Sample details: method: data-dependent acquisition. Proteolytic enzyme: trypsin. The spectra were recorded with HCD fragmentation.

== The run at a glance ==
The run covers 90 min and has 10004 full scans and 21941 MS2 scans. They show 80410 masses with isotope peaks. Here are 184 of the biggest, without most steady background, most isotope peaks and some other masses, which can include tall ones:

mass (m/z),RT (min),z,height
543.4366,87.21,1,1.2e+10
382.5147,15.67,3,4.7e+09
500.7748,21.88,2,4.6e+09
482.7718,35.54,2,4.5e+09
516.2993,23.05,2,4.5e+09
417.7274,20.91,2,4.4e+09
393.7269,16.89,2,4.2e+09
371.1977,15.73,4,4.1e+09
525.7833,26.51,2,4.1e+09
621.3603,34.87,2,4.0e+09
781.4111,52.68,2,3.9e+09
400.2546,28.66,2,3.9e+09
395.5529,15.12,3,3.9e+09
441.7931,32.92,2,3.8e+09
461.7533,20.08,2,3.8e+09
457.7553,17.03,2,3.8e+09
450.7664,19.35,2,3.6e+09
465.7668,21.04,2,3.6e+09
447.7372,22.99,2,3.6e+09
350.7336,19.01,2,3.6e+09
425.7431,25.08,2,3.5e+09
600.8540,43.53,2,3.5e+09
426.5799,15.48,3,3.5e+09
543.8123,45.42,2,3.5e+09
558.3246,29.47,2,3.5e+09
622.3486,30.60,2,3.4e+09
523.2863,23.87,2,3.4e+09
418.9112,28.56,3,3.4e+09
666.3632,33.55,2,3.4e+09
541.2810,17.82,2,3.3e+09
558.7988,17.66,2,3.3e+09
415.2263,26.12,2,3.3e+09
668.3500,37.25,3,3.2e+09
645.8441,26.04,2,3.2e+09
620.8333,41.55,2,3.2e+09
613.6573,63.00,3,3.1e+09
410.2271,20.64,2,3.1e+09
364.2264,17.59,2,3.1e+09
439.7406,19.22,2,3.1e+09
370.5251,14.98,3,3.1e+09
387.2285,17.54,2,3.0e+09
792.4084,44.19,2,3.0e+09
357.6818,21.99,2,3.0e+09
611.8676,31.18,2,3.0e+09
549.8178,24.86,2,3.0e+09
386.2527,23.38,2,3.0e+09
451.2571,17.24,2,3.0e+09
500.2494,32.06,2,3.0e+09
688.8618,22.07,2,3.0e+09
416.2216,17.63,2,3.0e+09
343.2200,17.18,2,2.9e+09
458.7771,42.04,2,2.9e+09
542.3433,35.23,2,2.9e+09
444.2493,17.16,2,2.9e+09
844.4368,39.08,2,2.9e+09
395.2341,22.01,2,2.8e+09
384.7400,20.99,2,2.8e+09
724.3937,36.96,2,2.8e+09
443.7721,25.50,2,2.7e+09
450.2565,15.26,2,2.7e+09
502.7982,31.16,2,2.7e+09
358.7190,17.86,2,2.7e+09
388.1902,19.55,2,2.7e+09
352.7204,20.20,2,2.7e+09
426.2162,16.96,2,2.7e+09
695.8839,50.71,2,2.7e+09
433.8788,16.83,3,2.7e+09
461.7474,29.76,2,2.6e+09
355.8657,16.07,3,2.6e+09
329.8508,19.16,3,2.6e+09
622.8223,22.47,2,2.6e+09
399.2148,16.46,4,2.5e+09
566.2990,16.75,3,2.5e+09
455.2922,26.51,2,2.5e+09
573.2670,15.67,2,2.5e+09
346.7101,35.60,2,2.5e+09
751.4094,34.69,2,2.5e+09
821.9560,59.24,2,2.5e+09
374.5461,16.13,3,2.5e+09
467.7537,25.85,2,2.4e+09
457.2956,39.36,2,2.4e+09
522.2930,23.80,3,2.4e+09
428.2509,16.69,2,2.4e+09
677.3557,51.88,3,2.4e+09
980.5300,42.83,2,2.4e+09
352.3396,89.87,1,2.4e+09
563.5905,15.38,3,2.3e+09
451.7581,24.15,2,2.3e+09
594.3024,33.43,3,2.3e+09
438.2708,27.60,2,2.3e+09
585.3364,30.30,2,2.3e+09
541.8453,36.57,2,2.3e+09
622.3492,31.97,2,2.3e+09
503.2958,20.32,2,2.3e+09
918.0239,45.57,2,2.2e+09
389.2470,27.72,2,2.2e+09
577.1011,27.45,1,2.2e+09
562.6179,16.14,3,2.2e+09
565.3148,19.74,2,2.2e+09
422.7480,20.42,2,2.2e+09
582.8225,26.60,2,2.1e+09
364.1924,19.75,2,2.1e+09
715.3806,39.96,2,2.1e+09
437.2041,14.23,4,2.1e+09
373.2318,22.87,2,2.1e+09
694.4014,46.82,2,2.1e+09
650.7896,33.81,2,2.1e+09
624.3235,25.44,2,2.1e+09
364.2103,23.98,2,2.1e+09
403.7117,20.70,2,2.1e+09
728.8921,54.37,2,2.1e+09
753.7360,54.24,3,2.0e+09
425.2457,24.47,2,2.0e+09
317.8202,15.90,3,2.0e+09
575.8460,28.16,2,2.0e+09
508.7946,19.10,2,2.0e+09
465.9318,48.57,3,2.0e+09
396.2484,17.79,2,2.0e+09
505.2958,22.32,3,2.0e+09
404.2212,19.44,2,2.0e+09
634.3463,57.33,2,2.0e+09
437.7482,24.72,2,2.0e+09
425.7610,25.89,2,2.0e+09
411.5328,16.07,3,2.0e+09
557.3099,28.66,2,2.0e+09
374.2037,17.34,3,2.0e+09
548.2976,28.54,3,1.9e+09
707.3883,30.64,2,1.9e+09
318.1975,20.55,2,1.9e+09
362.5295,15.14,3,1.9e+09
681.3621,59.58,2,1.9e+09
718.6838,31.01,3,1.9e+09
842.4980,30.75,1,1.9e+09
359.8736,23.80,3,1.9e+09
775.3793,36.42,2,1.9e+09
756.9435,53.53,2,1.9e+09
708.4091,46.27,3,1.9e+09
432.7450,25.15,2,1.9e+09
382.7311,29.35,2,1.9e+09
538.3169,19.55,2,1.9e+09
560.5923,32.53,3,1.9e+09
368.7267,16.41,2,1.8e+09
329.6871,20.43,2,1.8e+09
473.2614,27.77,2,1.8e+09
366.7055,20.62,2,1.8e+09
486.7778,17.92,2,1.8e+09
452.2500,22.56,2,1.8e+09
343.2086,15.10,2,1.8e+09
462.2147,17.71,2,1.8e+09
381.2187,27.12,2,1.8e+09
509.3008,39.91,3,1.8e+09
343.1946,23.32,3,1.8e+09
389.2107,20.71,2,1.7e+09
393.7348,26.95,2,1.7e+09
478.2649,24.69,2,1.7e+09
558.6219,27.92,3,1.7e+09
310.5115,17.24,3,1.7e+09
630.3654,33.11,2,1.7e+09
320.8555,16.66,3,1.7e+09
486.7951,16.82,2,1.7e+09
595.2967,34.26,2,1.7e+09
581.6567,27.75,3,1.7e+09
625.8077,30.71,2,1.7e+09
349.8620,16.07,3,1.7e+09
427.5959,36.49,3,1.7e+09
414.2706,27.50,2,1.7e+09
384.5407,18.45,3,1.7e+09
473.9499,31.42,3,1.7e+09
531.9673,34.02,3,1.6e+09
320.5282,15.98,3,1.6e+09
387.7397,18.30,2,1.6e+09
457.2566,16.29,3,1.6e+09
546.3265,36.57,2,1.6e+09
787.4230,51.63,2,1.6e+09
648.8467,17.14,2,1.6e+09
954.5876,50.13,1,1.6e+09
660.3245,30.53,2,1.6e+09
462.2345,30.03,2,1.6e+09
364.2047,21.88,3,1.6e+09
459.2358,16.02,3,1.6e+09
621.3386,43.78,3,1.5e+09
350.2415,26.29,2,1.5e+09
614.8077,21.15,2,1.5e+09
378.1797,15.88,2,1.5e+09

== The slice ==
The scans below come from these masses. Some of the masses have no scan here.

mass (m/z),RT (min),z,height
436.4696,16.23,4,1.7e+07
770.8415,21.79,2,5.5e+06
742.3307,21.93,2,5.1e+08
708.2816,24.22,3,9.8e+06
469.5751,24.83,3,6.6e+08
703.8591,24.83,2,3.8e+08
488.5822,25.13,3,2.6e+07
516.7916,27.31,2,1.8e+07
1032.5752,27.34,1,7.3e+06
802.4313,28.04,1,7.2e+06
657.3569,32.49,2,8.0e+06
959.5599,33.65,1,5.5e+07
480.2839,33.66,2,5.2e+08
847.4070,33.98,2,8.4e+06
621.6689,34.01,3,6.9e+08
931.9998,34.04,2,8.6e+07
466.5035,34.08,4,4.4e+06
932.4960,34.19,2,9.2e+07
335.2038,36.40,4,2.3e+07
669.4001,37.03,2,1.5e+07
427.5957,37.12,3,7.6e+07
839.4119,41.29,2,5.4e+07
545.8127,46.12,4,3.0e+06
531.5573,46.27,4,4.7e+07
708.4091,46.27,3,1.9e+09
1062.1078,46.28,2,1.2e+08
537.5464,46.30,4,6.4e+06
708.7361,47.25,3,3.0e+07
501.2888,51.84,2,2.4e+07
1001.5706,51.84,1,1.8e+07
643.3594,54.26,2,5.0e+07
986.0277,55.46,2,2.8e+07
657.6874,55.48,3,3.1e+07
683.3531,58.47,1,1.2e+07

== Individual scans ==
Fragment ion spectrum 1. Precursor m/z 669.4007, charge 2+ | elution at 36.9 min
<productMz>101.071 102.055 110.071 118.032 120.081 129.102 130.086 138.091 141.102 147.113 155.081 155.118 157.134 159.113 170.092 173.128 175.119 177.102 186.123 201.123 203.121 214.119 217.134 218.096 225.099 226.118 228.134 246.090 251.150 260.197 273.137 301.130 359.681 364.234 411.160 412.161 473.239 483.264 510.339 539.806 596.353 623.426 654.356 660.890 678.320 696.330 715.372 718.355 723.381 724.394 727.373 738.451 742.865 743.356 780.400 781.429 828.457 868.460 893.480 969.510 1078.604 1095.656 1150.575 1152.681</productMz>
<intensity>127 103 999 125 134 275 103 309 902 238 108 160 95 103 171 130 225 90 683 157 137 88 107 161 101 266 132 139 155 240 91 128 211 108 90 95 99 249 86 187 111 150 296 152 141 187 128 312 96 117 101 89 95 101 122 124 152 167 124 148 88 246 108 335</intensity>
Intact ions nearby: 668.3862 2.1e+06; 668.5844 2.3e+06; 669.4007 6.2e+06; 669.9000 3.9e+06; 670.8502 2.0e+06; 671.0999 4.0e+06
Best candidate: K(+57.02)GPFIDLHLLK - low, 60%; else (+57.02)-KGPFIDLHLLK - very low, 30%
The doubt is over which residue is modified.
Peak labels (top candidate):
110.071,Imm-H
1152.681,y10
129.102,y1-H2O
226.118,b2-NH3
483.264,b8^2
1095.656,y9
260.197,y2
147.113,y1
539.806,b9^2
828.457,b7
660.890,precursor-NH3^2
623.426,y5
120.081,Imm-F
715.372,b6
596.353,b10^2
364.234,LHL internal
130.086,y1-NH3
473.239,PFID internal
723.381,PFIDLH internal
738.451,y6
1078.604,b9
510.339,y4

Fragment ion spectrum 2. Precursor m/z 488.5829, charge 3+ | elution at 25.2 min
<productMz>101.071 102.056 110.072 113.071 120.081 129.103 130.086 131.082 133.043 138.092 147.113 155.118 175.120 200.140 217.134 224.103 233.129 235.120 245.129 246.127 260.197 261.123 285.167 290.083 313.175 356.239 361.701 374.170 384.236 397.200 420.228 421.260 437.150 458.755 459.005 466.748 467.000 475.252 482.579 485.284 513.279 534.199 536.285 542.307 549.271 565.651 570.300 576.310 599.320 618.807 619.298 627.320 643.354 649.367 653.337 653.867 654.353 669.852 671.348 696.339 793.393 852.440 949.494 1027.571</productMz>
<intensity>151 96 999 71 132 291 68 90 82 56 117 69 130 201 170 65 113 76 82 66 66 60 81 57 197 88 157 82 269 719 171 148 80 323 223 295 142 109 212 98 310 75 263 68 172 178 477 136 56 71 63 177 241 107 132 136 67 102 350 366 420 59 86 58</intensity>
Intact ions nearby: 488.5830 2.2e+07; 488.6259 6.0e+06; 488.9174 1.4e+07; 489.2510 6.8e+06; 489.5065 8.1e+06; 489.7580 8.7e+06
Best candidate: (+57.02)-RAVEGTPFEC(+57.02)LK - medium, 70%; else something else - very low, 30%
Peak labels:
397.200,y6^2
570.300,b5
793.393,y6
696.339,y5
671.348,b6
513.279,b4
129.103,y1-H2O
384.236,b3
643.354,a6
482.579,precursor-H2O^3
549.271,y4
420.228,y3
120.081,Imm-F
653.337,b6-H2O
147.113,y1
485.284,a4
102.056,Imm-E
356.239,a3
374.170,PFE internal
133.043,Imm-C(cam)
285.167,b2
437.150,FEC(+57.02) internal
534.199,PFEC(+57.02) internal
130.086,y1-NH3
542.307,a5
260.197,y2

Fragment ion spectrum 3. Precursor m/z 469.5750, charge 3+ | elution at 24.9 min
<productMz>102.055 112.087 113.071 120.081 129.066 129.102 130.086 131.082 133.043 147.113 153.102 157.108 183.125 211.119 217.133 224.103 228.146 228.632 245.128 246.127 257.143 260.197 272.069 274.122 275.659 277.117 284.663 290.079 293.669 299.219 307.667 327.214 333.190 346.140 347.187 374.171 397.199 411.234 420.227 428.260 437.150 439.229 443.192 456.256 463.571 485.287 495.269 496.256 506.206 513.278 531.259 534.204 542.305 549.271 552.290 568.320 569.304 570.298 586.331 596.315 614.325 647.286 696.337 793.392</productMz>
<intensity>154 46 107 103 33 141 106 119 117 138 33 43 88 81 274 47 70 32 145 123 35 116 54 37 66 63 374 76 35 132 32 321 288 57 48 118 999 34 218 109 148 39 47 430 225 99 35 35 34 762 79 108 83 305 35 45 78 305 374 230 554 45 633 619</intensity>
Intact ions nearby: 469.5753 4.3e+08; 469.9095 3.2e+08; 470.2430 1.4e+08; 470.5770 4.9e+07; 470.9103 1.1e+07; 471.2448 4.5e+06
Best candidate: RAVEGTPFEC(+57.02)LK - high, 99%
Peak labels:
397.199,y6^2
513.278,b5
696.337,y5
793.392,y6
614.325,b6
456.256,b4
586.331,a6
327.214,b3
549.271,y4
217.133,PF-CO internal
596.315,b6-H2O
463.571,precursor-H2O^3
420.227,y3
102.055,Imm-E
437.150,FEC(+57.02) internal
245.128,PF internal
129.102,y1-H2O
147.113,y1
299.219,a3
246.127,C(+57.02)L-CO internal
374.171,PFE internal
133.043,Imm-C(cam)
260.197,y2
428.260,a4
534.204,PFEC(+57.02) internal
130.086,y1-NH3
120.081,Imm-F
485.287,a5
211.119,b2-NH3
531.259,y4-H2O
290.079,EC(+57.02) internal
228.146,b2
277.117,FE internal
272.069,EC(+57.02)-H2O internal
347.187,b7-H2O^2
112.087,Imm-R-NH3
647.286,PFEC(+57.02)L internal
439.229,b4-NH3
274.122,C(+57.02)L internal
257.143,b5^2
496.256,b5-NH3
495.269,b5-H2O
228.632,b4^2
307.667,b6^2

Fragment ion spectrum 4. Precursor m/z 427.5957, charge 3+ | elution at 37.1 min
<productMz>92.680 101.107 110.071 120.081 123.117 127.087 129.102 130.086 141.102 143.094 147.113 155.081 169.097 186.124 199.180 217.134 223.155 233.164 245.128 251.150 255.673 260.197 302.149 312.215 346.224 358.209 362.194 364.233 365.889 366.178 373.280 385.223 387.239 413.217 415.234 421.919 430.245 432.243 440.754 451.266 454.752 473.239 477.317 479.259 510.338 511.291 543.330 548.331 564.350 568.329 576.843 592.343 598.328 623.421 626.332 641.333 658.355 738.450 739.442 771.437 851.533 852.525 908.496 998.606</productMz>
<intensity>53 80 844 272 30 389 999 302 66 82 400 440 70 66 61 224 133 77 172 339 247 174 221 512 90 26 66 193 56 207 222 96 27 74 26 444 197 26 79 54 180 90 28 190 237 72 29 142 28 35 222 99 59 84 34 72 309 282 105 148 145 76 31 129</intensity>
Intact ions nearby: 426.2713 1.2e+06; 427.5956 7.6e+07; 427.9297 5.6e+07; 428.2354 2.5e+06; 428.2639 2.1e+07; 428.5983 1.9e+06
Best candidate: KGPFIDLHLLK - high, 99%
Peak labels:
129.102,y1-H2O
110.071,Imm-H
312.215,y5^2
421.919,precursor-NH3^3
155.081,GP internal
147.113,y1
127.087,GP-CO internal
251.150,LH internal
658.355,b6
130.086,y1-NH3
738.450,y6
120.081,Imm-F
255.673,y4^2
510.338,y4
217.134,PF-CO internal
373.280,y3
576.843,y10^2
302.149,GPF internal
366.178,DLH internal
430.245,b4
364.233,LHL internal
479.259,IDLH internal
454.752,b8^2
260.197,y2
245.128,PF internal
771.437,b7
851.533,y7
548.331,y9^2
223.155,LH-CO internal
998.606,y8
473.239,PFID internal
623.421,y5
101.107,a1
413.217,b4-NH3
641.333,b6-NH3
511.291,b9^2
169.097,b2-NH3
186.124,b2
365.889,y9^3
568.329,y10-NH3^2
908.496,b8
543.330,b5
477.317,LHLL internal
415.234,GPFI internal
358.209,PFI internal

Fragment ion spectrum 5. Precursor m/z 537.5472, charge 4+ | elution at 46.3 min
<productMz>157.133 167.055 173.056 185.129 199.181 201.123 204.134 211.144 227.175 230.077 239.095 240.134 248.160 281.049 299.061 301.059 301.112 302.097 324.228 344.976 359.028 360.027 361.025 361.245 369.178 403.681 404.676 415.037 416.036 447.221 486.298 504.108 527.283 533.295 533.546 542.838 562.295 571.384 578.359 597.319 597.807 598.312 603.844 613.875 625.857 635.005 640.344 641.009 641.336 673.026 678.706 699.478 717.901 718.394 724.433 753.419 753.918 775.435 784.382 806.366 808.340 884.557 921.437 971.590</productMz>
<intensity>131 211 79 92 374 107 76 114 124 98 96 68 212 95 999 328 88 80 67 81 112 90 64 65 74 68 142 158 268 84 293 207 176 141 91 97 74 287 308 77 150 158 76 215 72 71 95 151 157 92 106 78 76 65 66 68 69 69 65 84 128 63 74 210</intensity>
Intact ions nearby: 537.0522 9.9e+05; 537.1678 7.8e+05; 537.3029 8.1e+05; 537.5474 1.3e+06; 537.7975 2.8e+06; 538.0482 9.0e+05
Best candidate: LLDNAAADLAAISGQKPLITK with an aluminium ion in place of three protons (+23.958 Da) (unlocalised) - fairly high, 90%
Peak labels:
199.181,a2
578.359,y11^2
486.298,y9^2
571.384,y5
613.875,y12^2
248.160,y2
971.590,y9
527.283,b5
598.312,b6
641.009,y19^3
533.295,precursor-NH3^4
808.340,b8
227.175,b2
678.706,y20^3
542.838,y10^2
533.546,precursor-NH3^4+i
301.112,DNA internal
699.478,y6
921.437,b9
775.435,y15^2
324.228,PLI internal
361.245,y3
884.557,y8

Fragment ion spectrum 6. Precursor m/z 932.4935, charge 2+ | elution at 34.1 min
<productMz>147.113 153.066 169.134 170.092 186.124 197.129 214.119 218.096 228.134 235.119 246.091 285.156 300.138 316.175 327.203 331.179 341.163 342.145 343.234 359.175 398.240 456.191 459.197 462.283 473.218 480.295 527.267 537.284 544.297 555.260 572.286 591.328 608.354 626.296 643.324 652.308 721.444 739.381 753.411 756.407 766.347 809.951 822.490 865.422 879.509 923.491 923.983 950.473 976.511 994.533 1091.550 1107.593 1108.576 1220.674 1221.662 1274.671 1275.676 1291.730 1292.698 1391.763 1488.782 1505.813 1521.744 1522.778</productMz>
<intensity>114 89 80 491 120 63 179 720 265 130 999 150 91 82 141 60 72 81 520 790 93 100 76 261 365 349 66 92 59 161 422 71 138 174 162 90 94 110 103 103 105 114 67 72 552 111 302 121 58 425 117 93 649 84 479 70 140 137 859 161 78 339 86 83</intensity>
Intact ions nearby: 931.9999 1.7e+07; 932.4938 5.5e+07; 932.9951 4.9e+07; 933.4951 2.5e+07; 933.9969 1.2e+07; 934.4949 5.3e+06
Best candidate: NMINVALNN(+0.98)GTLQHPVK - high, 99%
Peak labels:
246.091,b2
1292.698,y12
359.175,b3
218.096,a2
1108.576,y10
879.509,y8
343.234,y3
1221.662,y11
994.533,y9
572.286,b5
473.218,b4
480.295,y4
1505.813,y14
923.983,precursor-NH3^2
228.134,IN internal
462.283,y4-H2O
214.119,NV internal
626.296,b6-NH3
643.324,b6
555.260,b5-NH3
1391.763,y13
285.156,NVA internal
327.203,INV internal
1275.676,y12-NH3
608.354,y5
235.119,HP internal
186.124,NV-CO internal
1091.550,y10-NH3
147.113,y1
809.951,y15^2
923.491,precursor-H2O^2
739.381,b7-NH3
756.407,b7
753.411,y14^2
456.191,b4-NH3
721.444,y6
398.240,INVA internal
1521.744,b14
342.145,b3-NH3
169.134,PV-CO internal
1488.782,y14-NH3
341.163,b3-H2O
591.328,y5-NH3
1274.671,y12-H2O
822.490,y7
197.129,PV internal
331.179,a3
976.511,y9-H2O

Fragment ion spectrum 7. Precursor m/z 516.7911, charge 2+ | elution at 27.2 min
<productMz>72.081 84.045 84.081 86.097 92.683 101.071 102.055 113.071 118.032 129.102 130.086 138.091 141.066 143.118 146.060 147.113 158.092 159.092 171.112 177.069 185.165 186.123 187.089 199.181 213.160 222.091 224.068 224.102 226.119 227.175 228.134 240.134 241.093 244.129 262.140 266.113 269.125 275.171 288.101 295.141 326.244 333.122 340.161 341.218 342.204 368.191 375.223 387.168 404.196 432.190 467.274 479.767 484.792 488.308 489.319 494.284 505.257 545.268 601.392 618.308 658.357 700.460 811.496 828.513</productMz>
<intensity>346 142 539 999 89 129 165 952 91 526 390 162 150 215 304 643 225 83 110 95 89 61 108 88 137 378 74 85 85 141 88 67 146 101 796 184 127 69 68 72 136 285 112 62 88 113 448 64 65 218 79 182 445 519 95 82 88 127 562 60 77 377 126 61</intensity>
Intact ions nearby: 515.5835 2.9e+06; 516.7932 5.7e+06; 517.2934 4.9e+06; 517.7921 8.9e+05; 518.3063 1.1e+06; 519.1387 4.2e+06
Best candidate: (+57.02)-M(+15.99)QVILLDK - fairly high, 90%
Peak labels:
86.097,Imm-L/I
262.140,y2
147.113,y1
601.392,y5
84.081,Imm-K-NH3
129.102,y1-H2O
488.308,y4
375.223,y3
484.792,precursor-CH4SO^2
130.086,y1-NH3
700.460,y6
72.081,Imm-V
333.122,b2
432.190,b3
84.045,Imm-Q-NH3
227.175,IL internal
213.160,VI internal
326.244,VIL internal
101.071,Imm-Q
269.125,b2-CH4SO
811.496,y7-NH3
368.191,b3-CH4SO
244.129,y2-H2O
177.069,a1
185.165,VI-CO internal
199.181,IL-CO internal
342.204,LLD internal
228.134,QV internal
658.357,b5
404.196,a3
341.218,QVI internal
828.513,y7

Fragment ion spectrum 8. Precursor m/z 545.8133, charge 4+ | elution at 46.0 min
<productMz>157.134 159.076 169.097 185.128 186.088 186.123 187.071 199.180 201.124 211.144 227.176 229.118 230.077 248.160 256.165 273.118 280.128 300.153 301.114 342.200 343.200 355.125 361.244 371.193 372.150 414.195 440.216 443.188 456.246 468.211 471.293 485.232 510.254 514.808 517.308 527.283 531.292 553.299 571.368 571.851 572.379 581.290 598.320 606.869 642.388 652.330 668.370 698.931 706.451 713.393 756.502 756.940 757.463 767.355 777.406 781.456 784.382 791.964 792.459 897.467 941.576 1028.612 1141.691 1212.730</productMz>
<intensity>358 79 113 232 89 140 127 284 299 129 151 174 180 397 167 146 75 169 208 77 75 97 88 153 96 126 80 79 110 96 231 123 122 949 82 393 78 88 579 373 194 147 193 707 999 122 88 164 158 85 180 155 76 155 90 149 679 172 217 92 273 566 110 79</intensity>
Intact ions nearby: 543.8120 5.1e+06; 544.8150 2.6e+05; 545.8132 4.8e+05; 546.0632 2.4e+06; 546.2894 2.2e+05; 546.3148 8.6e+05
Relative to scan 5, this peptide measures about 33.06 Da heavier. Recurring here: that scan's b2, b5, b6, y2 and y3. Shifted by that mass, divided by the ion's charge: that scan's y15^2 to 791.964.
Best candidate: LLDNAAADLAAISGQK(+57.02)PLITK - medium, 70%; else something else - very low, 30%
Peak labels:
642.388,y12^2
514.808,y9^2
606.869,y11^2
784.382,b8
1028.612,y9
248.160,y2
527.283,b5
157.134,LA-CO internal
201.124,IS internal
199.180,a2
941.576,y8
185.128,LA internal
471.293,y8^2
792.459,y15^2+i
301.114,DNA internal
598.320,b6
756.502,y6
230.077,DN internal
229.118,LD internal
791.964,y15^2
300.153,ADL internal
256.165,LAA internal
698.931,y13^2
767.355,b8-NH3
371.193,AADL internal
227.176,b2
581.290,b6-NH3
273.118,SGQ internal
211.144,PL internal
187.071,AD internal
414.195,LDNA internal
652.330,b7-NH3
510.254,b5-NH3
456.246,b4
1141.691,y10
372.150,DNAA internal
897.467,b9
186.088,NA internal
361.244,y3
159.076,AD-CO internal
1212.730,y11
342.200,b3
343.200,AAIS internal

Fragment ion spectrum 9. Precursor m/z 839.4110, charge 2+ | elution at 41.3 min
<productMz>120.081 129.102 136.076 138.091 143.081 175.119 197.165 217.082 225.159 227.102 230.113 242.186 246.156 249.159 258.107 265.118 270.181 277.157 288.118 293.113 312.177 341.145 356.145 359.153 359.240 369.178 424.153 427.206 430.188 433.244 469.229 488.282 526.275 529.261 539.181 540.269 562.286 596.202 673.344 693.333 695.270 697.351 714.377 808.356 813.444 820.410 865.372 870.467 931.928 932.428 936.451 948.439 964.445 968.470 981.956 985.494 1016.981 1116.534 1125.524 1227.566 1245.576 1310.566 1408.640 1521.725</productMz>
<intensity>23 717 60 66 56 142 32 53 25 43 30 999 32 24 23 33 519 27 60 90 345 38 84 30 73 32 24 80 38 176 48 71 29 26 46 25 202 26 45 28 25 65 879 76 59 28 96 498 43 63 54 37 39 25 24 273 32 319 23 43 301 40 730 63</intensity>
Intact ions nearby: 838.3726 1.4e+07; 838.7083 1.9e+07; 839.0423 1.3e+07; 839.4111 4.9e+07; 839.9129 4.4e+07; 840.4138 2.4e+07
Best candidate: (+57.02)-VLYEMDGVPEELAR - fairly high, 85%; else something else - very low, 15%
Peak labels:
242.186,a2
714.377,y6
1408.640,y12
129.102,a1
270.181,b2
870.467,y8
1116.534,y10
1245.576,y11
985.494,y9
562.286,b4
433.244,b3
175.119,y1
865.372,b7
293.113,YE internal
356.145,PEE internal
808.356,b6
359.240,y3
488.282,y4
697.351,y6-NH3
1521.725,y13
136.076,Imm-Y
813.444,y7
936.451,a8
469.229,PEEL internal
539.181,YEMD internal
1227.566,y11-H2O
227.102,PE internal
964.445,b8
265.118,YE-CO internal
369.178,DGVP internal
246.156,y2
693.333,b5
277.157,LY internal
968.470,y9-NH3
540.269,PEELA internal
249.159,LY-CO internal
424.153,YEM internal

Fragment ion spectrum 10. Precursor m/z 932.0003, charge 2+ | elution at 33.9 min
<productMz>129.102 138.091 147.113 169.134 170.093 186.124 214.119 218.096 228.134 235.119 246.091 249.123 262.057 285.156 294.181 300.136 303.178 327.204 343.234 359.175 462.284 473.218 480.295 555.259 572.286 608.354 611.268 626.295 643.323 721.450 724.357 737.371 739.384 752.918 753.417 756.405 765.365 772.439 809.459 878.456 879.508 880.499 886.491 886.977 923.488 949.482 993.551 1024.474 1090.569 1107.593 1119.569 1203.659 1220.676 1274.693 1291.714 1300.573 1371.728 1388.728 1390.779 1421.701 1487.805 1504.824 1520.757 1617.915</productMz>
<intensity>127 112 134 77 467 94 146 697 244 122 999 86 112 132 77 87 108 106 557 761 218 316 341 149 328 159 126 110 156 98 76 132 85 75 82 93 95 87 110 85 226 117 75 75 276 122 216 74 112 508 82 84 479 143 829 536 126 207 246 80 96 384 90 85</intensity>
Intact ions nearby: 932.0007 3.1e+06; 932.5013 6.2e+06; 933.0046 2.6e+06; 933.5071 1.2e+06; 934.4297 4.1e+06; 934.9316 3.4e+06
Against scan 6, the neutral mass is about 0.99 Da lighter. Shared peaks include scan 6's b5, b6, b7, y1, y3, y4, y5 and y8. Moved by the same mass: scan 6's b14 to 1520.757, y9 to 993.551, y10 to 1107.593, y11 to 1220.676, y12 to 1291.714.
Best candidate: NMINVALNNGTLQHPVK - high, 99%
Peak labels:
246.091,b2
1291.714,y12
359.175,b3
218.096,a2
343.234,y3
1107.593,y10
1220.676,y11
1504.824,y14
480.295,y4
572.286,b5
473.218,b4
923.488,precursor-NH3^2
1390.779,y13
228.134,IN internal
879.508,y8
462.284,y4-H2O
993.551,y9
608.354,y5
643.323,b6
555.259,b5-NH3
214.119,NV internal
1274.693,y12-NH3
147.113,y1
285.156,NVA internal
129.102,y1-H2O
235.119,HP internal
1090.569,y10-NH3
626.295,b6-NH3
809.459,y15^2
327.204,INV internal
1487.805,y14-NH3
186.124,NV-CO internal
756.405,b7
1520.757,b14
739.384,b7-NH3
1617.915,y15
1203.659,y11-NH3
753.417,y14^2+i
752.918,y14^2

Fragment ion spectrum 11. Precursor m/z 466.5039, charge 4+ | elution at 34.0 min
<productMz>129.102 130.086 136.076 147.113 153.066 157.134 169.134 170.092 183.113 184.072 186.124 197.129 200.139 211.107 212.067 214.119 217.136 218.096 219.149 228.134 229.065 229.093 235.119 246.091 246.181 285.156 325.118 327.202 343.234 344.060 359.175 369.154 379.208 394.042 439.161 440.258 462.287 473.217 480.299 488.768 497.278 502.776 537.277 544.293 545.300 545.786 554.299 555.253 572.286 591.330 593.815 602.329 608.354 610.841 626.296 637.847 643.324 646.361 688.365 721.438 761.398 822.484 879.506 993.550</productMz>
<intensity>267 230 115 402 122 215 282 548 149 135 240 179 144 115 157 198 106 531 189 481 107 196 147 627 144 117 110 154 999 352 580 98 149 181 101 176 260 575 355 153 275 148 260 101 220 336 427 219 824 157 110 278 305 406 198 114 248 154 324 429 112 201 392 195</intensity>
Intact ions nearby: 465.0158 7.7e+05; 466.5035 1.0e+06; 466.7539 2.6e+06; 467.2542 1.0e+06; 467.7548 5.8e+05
The same neutral mass as scan 10, at another charge and at about the same time. The peaks in common include scan 10's b4, b5, b6, y1, y3, y5, y8 and y9.
Best candidate: NMINVALNNGTLQHPVK - high, 99%
Peak labels:
343.234,y3
572.286,b5
246.091,b2
359.175,b3
473.217,b4
218.096,a2
228.134,IN internal
721.438,y6
554.299,y10^2
610.841,y11^2
147.113,y1
879.506,y8
545.786,y10-NH3^2
608.354,y5
169.134,PV-CO internal
602.329,y11-NH3^2
497.278,y9^2
129.102,y1-H2O
643.324,b6
186.124,NV-CO internal
130.086,y1-NH3
545.300,y10-H2O^2
822.484,y7
626.296,b6-NH3
214.119,NV internal
229.093,NN internal
993.550,y9
197.129,PV internal
440.258,y8^2
591.330,y5-NH3
646.361,y12^2
327.202,INV internal
488.768,y9-NH3^2
379.208,LQH internal
235.119,HP internal
246.181,y2
200.139,IN-CO internal
285.156,NVA internal
637.847,y12-NH3^2
229.065,b2-NH3
544.293,a5

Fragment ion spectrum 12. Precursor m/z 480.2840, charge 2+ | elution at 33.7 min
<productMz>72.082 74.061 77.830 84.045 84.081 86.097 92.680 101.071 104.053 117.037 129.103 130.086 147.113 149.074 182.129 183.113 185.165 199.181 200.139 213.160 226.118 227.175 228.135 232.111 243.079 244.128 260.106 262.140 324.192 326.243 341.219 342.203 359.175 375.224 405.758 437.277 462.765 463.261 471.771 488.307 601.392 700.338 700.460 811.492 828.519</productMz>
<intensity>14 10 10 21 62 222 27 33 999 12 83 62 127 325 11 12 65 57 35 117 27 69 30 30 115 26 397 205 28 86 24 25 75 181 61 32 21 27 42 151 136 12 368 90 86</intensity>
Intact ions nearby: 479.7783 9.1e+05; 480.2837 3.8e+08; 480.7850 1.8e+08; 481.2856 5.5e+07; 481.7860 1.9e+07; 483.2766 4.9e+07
Against scan 7, this peptide measures about 73.01 Da lighter. Shared peaks include scan 7's y1, y2, y3, y4, y5, y6 and y7. Moved by the same mass: that scan's b2 to 260.106, b3 to 359.175.
Best candidate: MQVILLDK - high, 99%
Peak labels:
104.053,Imm-M
260.106,b2
700.460,y6
86.097,Imm-L/I
262.140,y2
375.224,y3
488.307,y4
601.392,y5
147.113,y1
213.160,VI internal
243.079,b2-NH3
811.492,y7-NH3
326.243,VIL internal
828.519,y7
129.103,y1-H2O
359.175,b3
227.175,IL internal
185.165,VI-CO internal
130.086,y1-NH3
84.081,Imm-K-NH3
405.758,y7-H2O^2
199.181,IL-CO internal
471.771,precursor-NH3^2
200.139,QV-CO internal
101.071,Imm-Q
232.111,a2
228.135,QV internal
244.128,y2-H2O
342.203,LLD internal
341.219,QVI internal
84.045,Imm-Q-NH3
72.082,Imm-V

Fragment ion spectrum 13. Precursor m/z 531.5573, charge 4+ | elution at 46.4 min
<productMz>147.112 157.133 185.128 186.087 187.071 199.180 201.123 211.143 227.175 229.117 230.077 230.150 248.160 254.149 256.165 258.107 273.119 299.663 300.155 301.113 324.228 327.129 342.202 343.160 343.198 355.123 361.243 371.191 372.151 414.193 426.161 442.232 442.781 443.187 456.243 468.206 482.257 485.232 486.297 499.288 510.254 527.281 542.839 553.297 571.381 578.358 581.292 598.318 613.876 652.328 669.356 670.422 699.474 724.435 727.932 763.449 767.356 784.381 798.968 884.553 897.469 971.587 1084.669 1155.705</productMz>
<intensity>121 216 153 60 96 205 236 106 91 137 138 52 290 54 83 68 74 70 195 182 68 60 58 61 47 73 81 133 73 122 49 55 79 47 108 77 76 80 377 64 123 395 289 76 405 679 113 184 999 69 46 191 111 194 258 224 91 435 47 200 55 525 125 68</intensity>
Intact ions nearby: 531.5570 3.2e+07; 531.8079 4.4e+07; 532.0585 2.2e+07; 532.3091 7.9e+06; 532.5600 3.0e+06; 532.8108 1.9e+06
Against scan 5, the neutral mass is about 23.96 Da lighter. Recurring here: that scan's y5, y6, y8, y9, y9^2, y10^2, y11^2 and y12^2. Moved by the same mass, divided by the ion's charge: that scan's b8 to 784.381, b9 to 897.469, y15^2 to 763.449.
Best candidate: LLDNAAADLAAISGQKPLITK - high, 99%
Peak labels:
613.876,y12^2
578.358,y11^2
971.587,y9
784.381,b8
571.381,y5
527.281,b5
486.297,y9^2
248.160,y2
542.839,y10^2
727.932,y14^2
201.123,IS internal
763.449,y15^2
157.133,LA-CO internal
199.180,a2
884.553,y8
300.155,ADL internal
670.422,y13^2
598.318,b6
301.113,DNA internal
185.128,LA internal
230.077,DN internal
229.117,LD internal
371.191,AADL internal
1084.669,y10
510.254,b5-NH3
147.112,y1
581.292,b6-NH3
699.474,y6
456.243,b4
211.143,PL internal
187.071,AD internal
227.175,b2
767.356,b8-NH3
256.165,LAA internal
361.243,y3
442.781,y8^2
273.119,SGQ internal
372.151,DNAA internal
652.328,b7-NH3
324.228,PLI internal
1155.705,y11
258.107,AAD internal
499.288,a5
343.160,LDN internal
186.087,NA internal
342.202,b3
897.469,b9
230.150,y2-H2O
343.198,AAIS internal
798.968,y16^2
669.356,b7

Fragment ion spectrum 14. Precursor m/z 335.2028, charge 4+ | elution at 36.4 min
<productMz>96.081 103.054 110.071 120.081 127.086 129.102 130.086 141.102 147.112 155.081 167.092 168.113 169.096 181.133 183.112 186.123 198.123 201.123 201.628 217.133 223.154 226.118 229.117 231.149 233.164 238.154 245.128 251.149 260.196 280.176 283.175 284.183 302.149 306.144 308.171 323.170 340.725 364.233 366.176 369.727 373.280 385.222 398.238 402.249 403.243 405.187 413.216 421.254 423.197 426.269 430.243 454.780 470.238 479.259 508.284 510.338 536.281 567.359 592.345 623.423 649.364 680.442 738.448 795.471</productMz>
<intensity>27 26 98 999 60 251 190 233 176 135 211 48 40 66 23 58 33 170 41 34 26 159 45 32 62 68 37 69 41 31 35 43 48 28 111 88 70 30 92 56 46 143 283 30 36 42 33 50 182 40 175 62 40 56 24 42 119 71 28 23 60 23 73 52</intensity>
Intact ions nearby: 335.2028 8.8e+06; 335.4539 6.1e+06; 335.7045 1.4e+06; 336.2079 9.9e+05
Against scan 4, the neutral mass is about 57.02 Da heavier. Shared peaks include that scan's b2, b4, y1, y2 and y3. Moved by the same mass, divided by the ion's charge: scan 4's y4 to 567.359, y4^2 to 284.183, y5 to 680.442, y5^2 to 340.725, y6 to 795.471.
Best candidate: KGPFIDLH(+57.02)LLK - medium, 75%; else something else - very low, 25%
Peak labels:
120.081,Imm-F
398.238,y6^2
129.102,y1-H2O
130.086,y1-NH3
423.197,DLH(+57.02) internal
147.112,y1
430.243,b4
201.123,ID-CO internal
155.081,GP internal
536.281,IDLH(+57.02) internal
308.171,LH(+57.02) internal
110.071,Imm-H
567.359,y4
340.725,y5^2
454.780,y7^2
127.086,GP-CO internal
186.123,b2
795.471,y6
421.254,LH(+57.02)L internal
168.113,b2-H2O
302.149,GPF internal
373.280,y3
229.117,ID internal
284.183,y4^2
260.196,y2
169.096,b2-NH3
245.128,PF internal
283.175,b3
217.133,PF-CO internal
413.216,b4-NH3
280.176,LH(+57.02)-CO internal
402.249,a4
680.442,y5

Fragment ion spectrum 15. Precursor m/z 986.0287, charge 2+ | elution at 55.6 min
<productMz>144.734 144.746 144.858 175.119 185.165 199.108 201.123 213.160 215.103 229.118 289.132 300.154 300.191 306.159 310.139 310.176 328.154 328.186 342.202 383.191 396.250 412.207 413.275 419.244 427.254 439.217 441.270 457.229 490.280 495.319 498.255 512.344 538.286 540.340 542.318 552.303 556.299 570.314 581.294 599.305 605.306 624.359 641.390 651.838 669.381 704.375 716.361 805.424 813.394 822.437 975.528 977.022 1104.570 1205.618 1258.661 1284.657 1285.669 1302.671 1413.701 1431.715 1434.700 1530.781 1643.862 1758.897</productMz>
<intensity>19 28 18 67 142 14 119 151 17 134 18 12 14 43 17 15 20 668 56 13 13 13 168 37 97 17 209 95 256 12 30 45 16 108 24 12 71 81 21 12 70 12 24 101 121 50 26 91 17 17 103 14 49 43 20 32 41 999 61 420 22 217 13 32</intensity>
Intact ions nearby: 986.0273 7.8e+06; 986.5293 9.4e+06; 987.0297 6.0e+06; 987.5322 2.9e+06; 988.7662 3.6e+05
Best candidate: LVDIVEPTEK(+42.01)TVDALMR - fairly high, 90%
Peak labels:
1302.671,y11
328.186,b3
1431.715,y12
490.280,y4
1530.781,y13
441.270,b4
413.275,a4
213.160,b2
185.165,a2
229.118,DI internal
669.381,b6
201.123,TV internal
540.340,b5
975.528,y8
651.838,y11^2
427.254,VDIV internal
457.229,DIVE internal
805.424,y7
605.306,y5
175.119,y1
1413.701,y12-H2O
342.202,IVE internal
704.375,y6
1104.570,y9
512.344,a5
1205.618,y10
306.159,y2
1285.669,y11-H2O+i
419.244,y3
1284.657,y11-H2O
1758.897,y15
498.255,PTEK(+42.01) internal
716.361,y12^2
641.390,a6
289.132,y2-NH3
215.103,VD internal
822.437,y14^2
310.176,b3-H2O
199.108,PT internal
300.191,a3
977.022,precursor-H2O^2
1643.862,y14
300.154,EK(+42.01) internal
599.305,PTEK(+42.01)T internal

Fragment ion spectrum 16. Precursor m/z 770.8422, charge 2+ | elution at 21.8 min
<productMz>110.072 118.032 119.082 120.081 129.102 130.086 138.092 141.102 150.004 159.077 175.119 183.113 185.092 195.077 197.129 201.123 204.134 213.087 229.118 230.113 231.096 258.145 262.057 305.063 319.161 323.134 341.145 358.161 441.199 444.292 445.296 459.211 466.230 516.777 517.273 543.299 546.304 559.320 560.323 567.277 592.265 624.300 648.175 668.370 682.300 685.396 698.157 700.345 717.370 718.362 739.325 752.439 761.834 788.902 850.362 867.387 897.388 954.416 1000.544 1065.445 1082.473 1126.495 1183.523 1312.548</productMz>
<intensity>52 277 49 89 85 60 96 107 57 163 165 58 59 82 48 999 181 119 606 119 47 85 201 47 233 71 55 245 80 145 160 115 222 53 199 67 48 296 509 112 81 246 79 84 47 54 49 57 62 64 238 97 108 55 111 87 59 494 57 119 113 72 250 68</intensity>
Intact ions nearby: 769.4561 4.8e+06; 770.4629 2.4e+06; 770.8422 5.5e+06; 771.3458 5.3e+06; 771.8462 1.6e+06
Best candidate: DLETQSQDGTFD(+57.02)K - medium, 65%; else DLETQSQDGTFDK(+57.02) - very low, 10%; else something else - very low, 25%
The doubt is over which residue is modified.
Peak labels (top candidate):
201.123,a2
229.118,b2
954.416,y8
1183.523,y10
624.300,y5
358.161,b3
739.325,y6
319.161,y2
466.230,y3
159.077,GT internal
230.113,TQ internal
1065.445,y9-NH3
213.087,ET-H2O internal
459.211,b4
1082.473,y9
567.277,y4
850.362,y7-NH3
761.834,precursor-H2O^2
120.081,Imm-F
867.387,y7
129.102,y1-H2O
592.265,y10^2
441.199,b4-H2O
130.086,y1-NH3
231.096,ET internal

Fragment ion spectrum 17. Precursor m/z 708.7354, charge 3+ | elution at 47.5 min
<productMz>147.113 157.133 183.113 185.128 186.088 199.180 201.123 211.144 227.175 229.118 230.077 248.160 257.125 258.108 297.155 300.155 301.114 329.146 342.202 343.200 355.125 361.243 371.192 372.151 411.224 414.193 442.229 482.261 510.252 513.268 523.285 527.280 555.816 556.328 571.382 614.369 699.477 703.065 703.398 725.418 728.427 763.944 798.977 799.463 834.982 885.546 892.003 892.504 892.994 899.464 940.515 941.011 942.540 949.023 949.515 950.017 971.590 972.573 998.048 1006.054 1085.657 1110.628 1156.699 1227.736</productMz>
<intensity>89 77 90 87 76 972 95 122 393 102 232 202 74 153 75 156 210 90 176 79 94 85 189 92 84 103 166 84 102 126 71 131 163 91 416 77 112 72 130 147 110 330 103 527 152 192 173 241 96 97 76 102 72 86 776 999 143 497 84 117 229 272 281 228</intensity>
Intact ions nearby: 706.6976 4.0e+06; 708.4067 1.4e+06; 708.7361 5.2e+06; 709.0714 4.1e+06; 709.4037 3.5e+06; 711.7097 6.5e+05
Compared with scan 13, this peptide measures about 0.98 Da heavier. The peaks in common include scan 13's b2, b3, b5, y1, y2, y3, y5 and y6. Shifted by that mass, divided by the ion's charge: that scan's y8 to 885.546, y9 to 972.573, y10 to 1085.657, y11 to 1156.699, y12^2 to 614.369.
Best candidate: LLDNAAADLAAISGQ(+0.98)KPLITK - fairly high, 95%
Peak labels:
950.017,y19^2+i
199.180,a2
949.515,y19^2
799.463,y16^2
972.573,y9
571.382,y5
227.175,b2
763.944,y15^2
1156.699,y11
892.504,y18^2+i
230.077,DN internal
1085.657,y10
1227.736,y12
301.114,DNA internal
248.160,y2
885.546,y8
371.192,AADL internal
342.202,b3
892.003,y18^2
300.155,ADL internal
258.108,AAD internal
834.982,y17^2
527.280,b5
703.398,precursor-NH3^3+i
211.144,PL internal
1006.054,y20^2
699.477,y6
728.427,y14^2
941.011,y19-NH3^2
510.252,b5-NH3
229.118,LD internal
201.123,IS internal
372.151,DNAA internal
183.113,IS-H2O internal
329.146,AAAD internal
147.113,y1
185.128,LA internal
361.243,y3
343.200,AAIS internal
157.133,LA-CO internal
614.369,y12^2
940.515,y19-H2O^2
186.088,NA internal
257.125,NAA internal
703.065,precursor-NH3^3

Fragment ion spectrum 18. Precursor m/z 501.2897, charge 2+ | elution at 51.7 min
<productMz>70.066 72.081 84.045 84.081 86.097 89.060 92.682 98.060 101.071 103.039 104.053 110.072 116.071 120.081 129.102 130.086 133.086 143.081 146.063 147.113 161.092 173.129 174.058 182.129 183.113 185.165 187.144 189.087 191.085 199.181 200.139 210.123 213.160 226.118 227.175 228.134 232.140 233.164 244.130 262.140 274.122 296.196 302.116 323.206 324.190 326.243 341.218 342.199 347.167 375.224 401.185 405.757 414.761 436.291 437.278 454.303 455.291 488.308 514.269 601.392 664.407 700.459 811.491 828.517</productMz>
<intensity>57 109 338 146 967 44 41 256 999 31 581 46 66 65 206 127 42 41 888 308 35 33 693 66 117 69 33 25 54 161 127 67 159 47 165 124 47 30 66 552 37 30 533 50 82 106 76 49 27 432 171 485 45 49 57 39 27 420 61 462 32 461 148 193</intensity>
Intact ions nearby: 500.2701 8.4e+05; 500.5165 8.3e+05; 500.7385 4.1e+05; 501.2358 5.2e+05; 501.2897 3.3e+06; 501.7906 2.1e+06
Relative to scan 12, this peptide measures about 42.01 Da heavier. The peaks in common include scan 12's y1, y2, y3, y4, y5, y6 and y7. Shifted by that mass: scan 12's b2 to 302.116, b3 to 401.185.
Best candidate: (+42.01)-MQVILLDK - high, 99%
Peak labels:
101.071,Imm-Q
86.097,Imm-L/I
146.063,a1
174.058,b1
104.053,Imm-M
262.140,y2
302.116,b2
405.757,y7-H2O^2
601.392,y5
700.459,y6
375.224,y3
488.308,y4
84.045,Imm-Q-NH3
147.113,y1
129.102,y1-H2O
828.517,y7
401.185,b3
227.175,IL internal
199.181,IL-CO internal
213.160,VI internal
811.491,y7-NH3
84.081,Imm-K-NH3
200.139,QV-CO internal
130.086,y1-NH3
228.134,QV internal
72.081,Imm-V
326.243,VIL internal
341.218,QVI internal
185.165,VI-CO internal
244.130,y2-H2O
514.269,b4
414.761,y7^2
454.303,QVIL internal
274.122,a2

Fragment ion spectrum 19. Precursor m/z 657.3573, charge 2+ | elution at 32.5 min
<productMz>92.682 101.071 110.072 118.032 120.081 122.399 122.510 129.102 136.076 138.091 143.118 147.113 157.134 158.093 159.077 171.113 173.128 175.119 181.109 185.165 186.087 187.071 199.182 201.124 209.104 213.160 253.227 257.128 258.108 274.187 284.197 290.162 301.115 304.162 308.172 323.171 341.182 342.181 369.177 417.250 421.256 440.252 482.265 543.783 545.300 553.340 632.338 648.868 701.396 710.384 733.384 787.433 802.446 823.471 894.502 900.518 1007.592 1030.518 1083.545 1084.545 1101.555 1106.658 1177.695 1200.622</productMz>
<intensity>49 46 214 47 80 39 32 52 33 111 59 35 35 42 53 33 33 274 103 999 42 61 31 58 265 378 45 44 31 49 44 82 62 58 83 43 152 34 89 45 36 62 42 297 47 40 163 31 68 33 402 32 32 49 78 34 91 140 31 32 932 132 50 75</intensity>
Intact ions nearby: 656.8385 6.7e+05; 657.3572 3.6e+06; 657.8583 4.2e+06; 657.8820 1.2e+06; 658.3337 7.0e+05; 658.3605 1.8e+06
Best candidate: LVAD(-18.01)SITSQLER - medium, 70%; else LVADS(-18.01)ITSQLER - very low, 20%
The doubt is over which residue is modified.
Peak labels (top candidate):
185.165,a2
1101.555,y10
733.384,y6
213.160,b2
175.119,y1
632.338,y5
1030.518,y9
369.177,AD(-18.01)SI internal
1200.622,y11
143.118,VA-CO internal
201.124,SI internal
304.162,y2
545.300,y4
101.071,Imm-Q
417.250,y3
284.197,b3
158.093,y1-NH3
173.128,SI-CO internal
171.113,VA internal
1084.545,y10-H2O+i
1083.545,y10-H2O

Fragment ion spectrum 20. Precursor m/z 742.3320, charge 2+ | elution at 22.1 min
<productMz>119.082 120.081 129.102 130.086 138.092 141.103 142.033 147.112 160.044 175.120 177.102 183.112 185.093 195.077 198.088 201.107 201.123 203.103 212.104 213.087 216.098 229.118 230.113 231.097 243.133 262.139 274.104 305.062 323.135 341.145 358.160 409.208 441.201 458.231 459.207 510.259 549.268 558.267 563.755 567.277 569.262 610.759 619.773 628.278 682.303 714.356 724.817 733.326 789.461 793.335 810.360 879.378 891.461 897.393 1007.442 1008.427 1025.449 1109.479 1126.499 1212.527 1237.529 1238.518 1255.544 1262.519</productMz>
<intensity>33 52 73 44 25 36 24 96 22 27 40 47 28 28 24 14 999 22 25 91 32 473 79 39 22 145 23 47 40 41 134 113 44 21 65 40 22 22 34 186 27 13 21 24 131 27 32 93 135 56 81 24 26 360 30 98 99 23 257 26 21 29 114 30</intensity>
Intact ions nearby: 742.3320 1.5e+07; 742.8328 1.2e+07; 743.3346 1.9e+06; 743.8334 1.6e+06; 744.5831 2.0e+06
Best candidate: DLETQSQDGTFDK - high, 99%
Peak labels:
201.123,a2
229.118,b2
897.393,y8
1126.499,y10
567.277,y5
262.139,y2
358.160,b3
682.303,y6
1255.544,y11
409.208,y3
1025.449,y9
1008.427,y9-NH3
147.112,y1
733.326,precursor-H2O^2
213.087,ET-H2O internal
810.360,y7
230.113,TQ internal
129.102,y1-H2O
459.207,b4
793.335,y7-NH3
120.081,Imm-F
130.086,y1-NH3
441.201,b4-H2O
510.259,y4
231.097,ET internal
563.755,y10^2
216.098,QS internal
1007.442,y9-H2O
1238.518,y11-NH3
212.104,TQ-H2O internal
879.378,y8-H2O
628.278,y11^2
198.088,QS-H2O internal
274.104,DGT internal
1109.479,y10-NH3
243.133,LE internal
549.268,y5-H2O
203.103,ET-CO internal
1237.529,y11-H2O

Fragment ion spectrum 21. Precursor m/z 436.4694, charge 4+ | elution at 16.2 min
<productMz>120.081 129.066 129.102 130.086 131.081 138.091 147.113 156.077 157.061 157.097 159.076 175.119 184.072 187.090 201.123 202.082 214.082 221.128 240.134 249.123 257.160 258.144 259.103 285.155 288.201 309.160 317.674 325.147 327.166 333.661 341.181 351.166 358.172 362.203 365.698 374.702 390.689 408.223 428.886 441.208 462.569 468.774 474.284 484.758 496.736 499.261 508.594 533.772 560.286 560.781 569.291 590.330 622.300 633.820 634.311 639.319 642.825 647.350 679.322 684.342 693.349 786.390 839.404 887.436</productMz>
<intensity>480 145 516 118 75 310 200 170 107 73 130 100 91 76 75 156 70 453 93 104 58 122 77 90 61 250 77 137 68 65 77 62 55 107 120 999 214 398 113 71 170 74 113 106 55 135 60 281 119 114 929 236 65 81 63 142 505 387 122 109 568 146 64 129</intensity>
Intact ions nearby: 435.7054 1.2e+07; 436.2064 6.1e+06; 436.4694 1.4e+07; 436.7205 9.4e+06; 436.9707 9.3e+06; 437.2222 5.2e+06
Best candidate: (+57.02)-SGGVTFAARPQDHSQK - low, 60%; else something else - low, 40%
Peak labels:
569.291,y10^2
693.349,y12^2
129.102,y1-H2O
642.825,y11^2
120.081,Imm-F
221.128,TF-CO internal
138.091,y2^2
533.772,y9^2
147.113,y1
462.569,y12^3
202.082,b2
499.261,y4
887.436,b9-NH3
258.144,y2-NH3
560.286,y10-H2O^2
130.086,y1-NH3
560.781,y10-NH3^2
428.886,y11^3
684.342,y12-H2O^2
362.203,y3
249.123,TF internal
184.072,b2-H2O
633.820,y11-H2O^2
259.103,b3
201.123,VT internal
157.097,GV internal
441.208,b5-H2O
839.404,y7
634.311,y11-NH3^2
257.160,y2-H2O
358.172,b4

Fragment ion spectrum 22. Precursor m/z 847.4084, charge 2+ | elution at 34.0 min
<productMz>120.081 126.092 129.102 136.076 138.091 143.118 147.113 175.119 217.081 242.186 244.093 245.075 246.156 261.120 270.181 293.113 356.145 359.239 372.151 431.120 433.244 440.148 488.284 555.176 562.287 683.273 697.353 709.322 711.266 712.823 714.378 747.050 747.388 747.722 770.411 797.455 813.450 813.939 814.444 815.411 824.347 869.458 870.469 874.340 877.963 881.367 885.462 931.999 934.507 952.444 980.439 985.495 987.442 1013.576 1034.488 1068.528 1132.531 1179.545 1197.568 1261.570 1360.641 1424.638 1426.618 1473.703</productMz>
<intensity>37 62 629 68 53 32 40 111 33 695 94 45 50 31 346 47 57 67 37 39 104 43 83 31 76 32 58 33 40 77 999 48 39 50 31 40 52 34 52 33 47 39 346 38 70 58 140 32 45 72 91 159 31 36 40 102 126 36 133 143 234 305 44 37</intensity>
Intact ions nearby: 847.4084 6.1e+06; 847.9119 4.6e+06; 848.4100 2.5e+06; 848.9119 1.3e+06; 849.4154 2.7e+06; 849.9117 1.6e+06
Compared with scan 9, the neutral mass is about 15.99 Da heavier. Recurring here: that scan's y1, y2, y3, y4, y6, y7, y8 and y9. Moved by the same mass: that scan's b5 to 709.322, b6 to 824.347, b7 to 881.367, b8 to 980.439, y10 to 1132.531.
Best candidate: (+57.02)-VLYEM(+15.99)DGVPEELAR - medium, 65%; else something else - very low, 35%
Peak labels:
714.378,y6
242.186,a2
129.102,a1
270.181,b2
870.469,y8
1424.638,y12
1360.641,y12-CH4SO
985.495,y9
1261.570,y11
1197.568,y11-CH4SO
1132.531,y10
175.119,y1
433.244,b3
1068.528,y10-CH4SO
980.439,b8
488.284,y4
712.823,y12^2
562.287,b4
952.444,a8
136.076,Imm-Y
359.239,y3
697.353,y6-NH3
881.367,b7
356.145,PEE internal
813.450,y7
246.156,y2
293.113,YE internal
824.347,b6
440.148,YEM(+15.99) internal
709.322,b5
815.411,precursor-CH4SO^2
555.176,YEM(+15.99)D internal

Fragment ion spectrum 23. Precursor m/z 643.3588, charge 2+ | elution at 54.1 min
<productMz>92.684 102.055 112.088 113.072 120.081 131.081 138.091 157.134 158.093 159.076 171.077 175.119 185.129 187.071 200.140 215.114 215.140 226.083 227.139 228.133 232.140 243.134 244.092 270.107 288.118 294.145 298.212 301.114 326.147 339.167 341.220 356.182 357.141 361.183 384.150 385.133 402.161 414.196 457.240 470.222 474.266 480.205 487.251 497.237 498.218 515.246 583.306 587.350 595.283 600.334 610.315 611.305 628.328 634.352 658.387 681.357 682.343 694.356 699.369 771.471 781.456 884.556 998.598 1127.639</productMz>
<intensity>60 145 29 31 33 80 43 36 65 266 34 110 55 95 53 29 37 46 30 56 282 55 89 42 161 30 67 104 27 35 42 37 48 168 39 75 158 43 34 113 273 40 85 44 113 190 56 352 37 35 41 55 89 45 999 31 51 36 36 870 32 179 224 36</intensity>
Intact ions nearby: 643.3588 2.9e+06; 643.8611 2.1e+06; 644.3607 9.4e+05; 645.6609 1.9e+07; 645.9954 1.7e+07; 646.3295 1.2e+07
Best candidate: TGENLLALLEGR - high, 99%
Peak labels:
658.387,y6
771.471,y7
587.350,y5
232.140,y2
474.266,y4
159.076,b2
998.598,y9
515.246,b5
884.556,y8
361.183,y3
288.118,b3
402.161,b4
102.055,Imm-E
498.218,b5-NH3
175.119,y1
301.114,GEN internal
187.071,GE internal
244.092,EN internal
628.328,b6
487.251,a5
131.081,a2
385.133,b4-NH3
298.212,LLA internal
158.093,y1-NH3
228.133,NL internal
185.129,LA internal
611.305,b6-NH3
243.134,LE internal
200.140,NL-CO internal
682.343,b7-NH3
226.083,EN-H2O internal
634.352,precursor-H2O^2
497.237,b5-H2O
414.196,GENL internal
341.220,NLL internal
270.107,b3-H2O
610.315,b6-H2O
384.150,b4-H2O
215.140,LE-CO internal
699.369,b7
1127.639,y10
157.134,LA-CO internal
600.334,a6
457.240,y4-NH3
681.357,b7-H2O
215.114,y2-NH3
112.088,Imm-R-NH3

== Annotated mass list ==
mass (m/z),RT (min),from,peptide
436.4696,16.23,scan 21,(+57.02)-SGGVTFAARPQDHSQK (uncertain)
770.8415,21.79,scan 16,DLETQSQDGTFD(+57.02)K (uncertain)
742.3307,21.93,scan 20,DLETQSQDGTFDK
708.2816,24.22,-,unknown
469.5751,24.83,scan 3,RAVEGTPFEC(+57.02)LK
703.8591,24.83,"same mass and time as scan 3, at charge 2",RAVEGTPFEC(+57.02)LK
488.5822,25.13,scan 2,(+57.02)-RAVEGTPFEC(+57.02)LK (uncertain)
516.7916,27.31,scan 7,(+57.02)-M(+15.99)QVILLDK
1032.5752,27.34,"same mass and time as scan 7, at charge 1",(+57.02)-M(+15.99)QVILLDK
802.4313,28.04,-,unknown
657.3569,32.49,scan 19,LVAD(-18.01)SITSQLER (site uncertain)
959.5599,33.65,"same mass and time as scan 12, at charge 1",MQVILLDK
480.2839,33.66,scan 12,MQVILLDK
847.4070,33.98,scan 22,(+57.02)-VLYEM(+15.99)DGVPEELAR (uncertain)
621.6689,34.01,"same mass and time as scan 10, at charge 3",NMINVALNNGTLQHPVK
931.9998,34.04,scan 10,NMINVALNNGTLQHPVK
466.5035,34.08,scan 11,NMINVALNNGTLQHPVK
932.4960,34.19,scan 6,NMINVALNN(+0.98)GTLQHPVK
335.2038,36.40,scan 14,KGPFIDLH(+57.02)LLK (uncertain)
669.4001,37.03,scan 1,K(+57.02)GPFIDLHLLK (site uncertain)
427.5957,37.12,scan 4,KGPFIDLHLLK
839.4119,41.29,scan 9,(+57.02)-VLYEMDGVPEELAR
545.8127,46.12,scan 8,LLDNAAADLAAISGQK(+57.02)PLITK (uncertain)
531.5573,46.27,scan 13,LLDNAAADLAAISGQKPLITK
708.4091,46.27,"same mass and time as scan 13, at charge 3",LLDNAAADLAAISGQKPLITK
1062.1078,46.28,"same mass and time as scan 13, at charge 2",LLDNAAADLAAISGQKPLITK
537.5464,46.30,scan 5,LLDNAAADLAAISGQKPLITK with an aluminium ion in place of three protons (+23.958 Da); the site is not settled
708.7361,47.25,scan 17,LLDNAAADLAAISGQ(+0.98)KPLITK
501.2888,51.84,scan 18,(+42.01)-MQVILLDK
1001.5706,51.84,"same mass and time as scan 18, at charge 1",(+42.01)-MQVILLDK
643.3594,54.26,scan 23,TGENLLALLEGR
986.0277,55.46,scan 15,LVDIVEPTEK(+42.01)TVDALMR
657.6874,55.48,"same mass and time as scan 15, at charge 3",LVDIVEPTEK(+42.01)TVDALMR
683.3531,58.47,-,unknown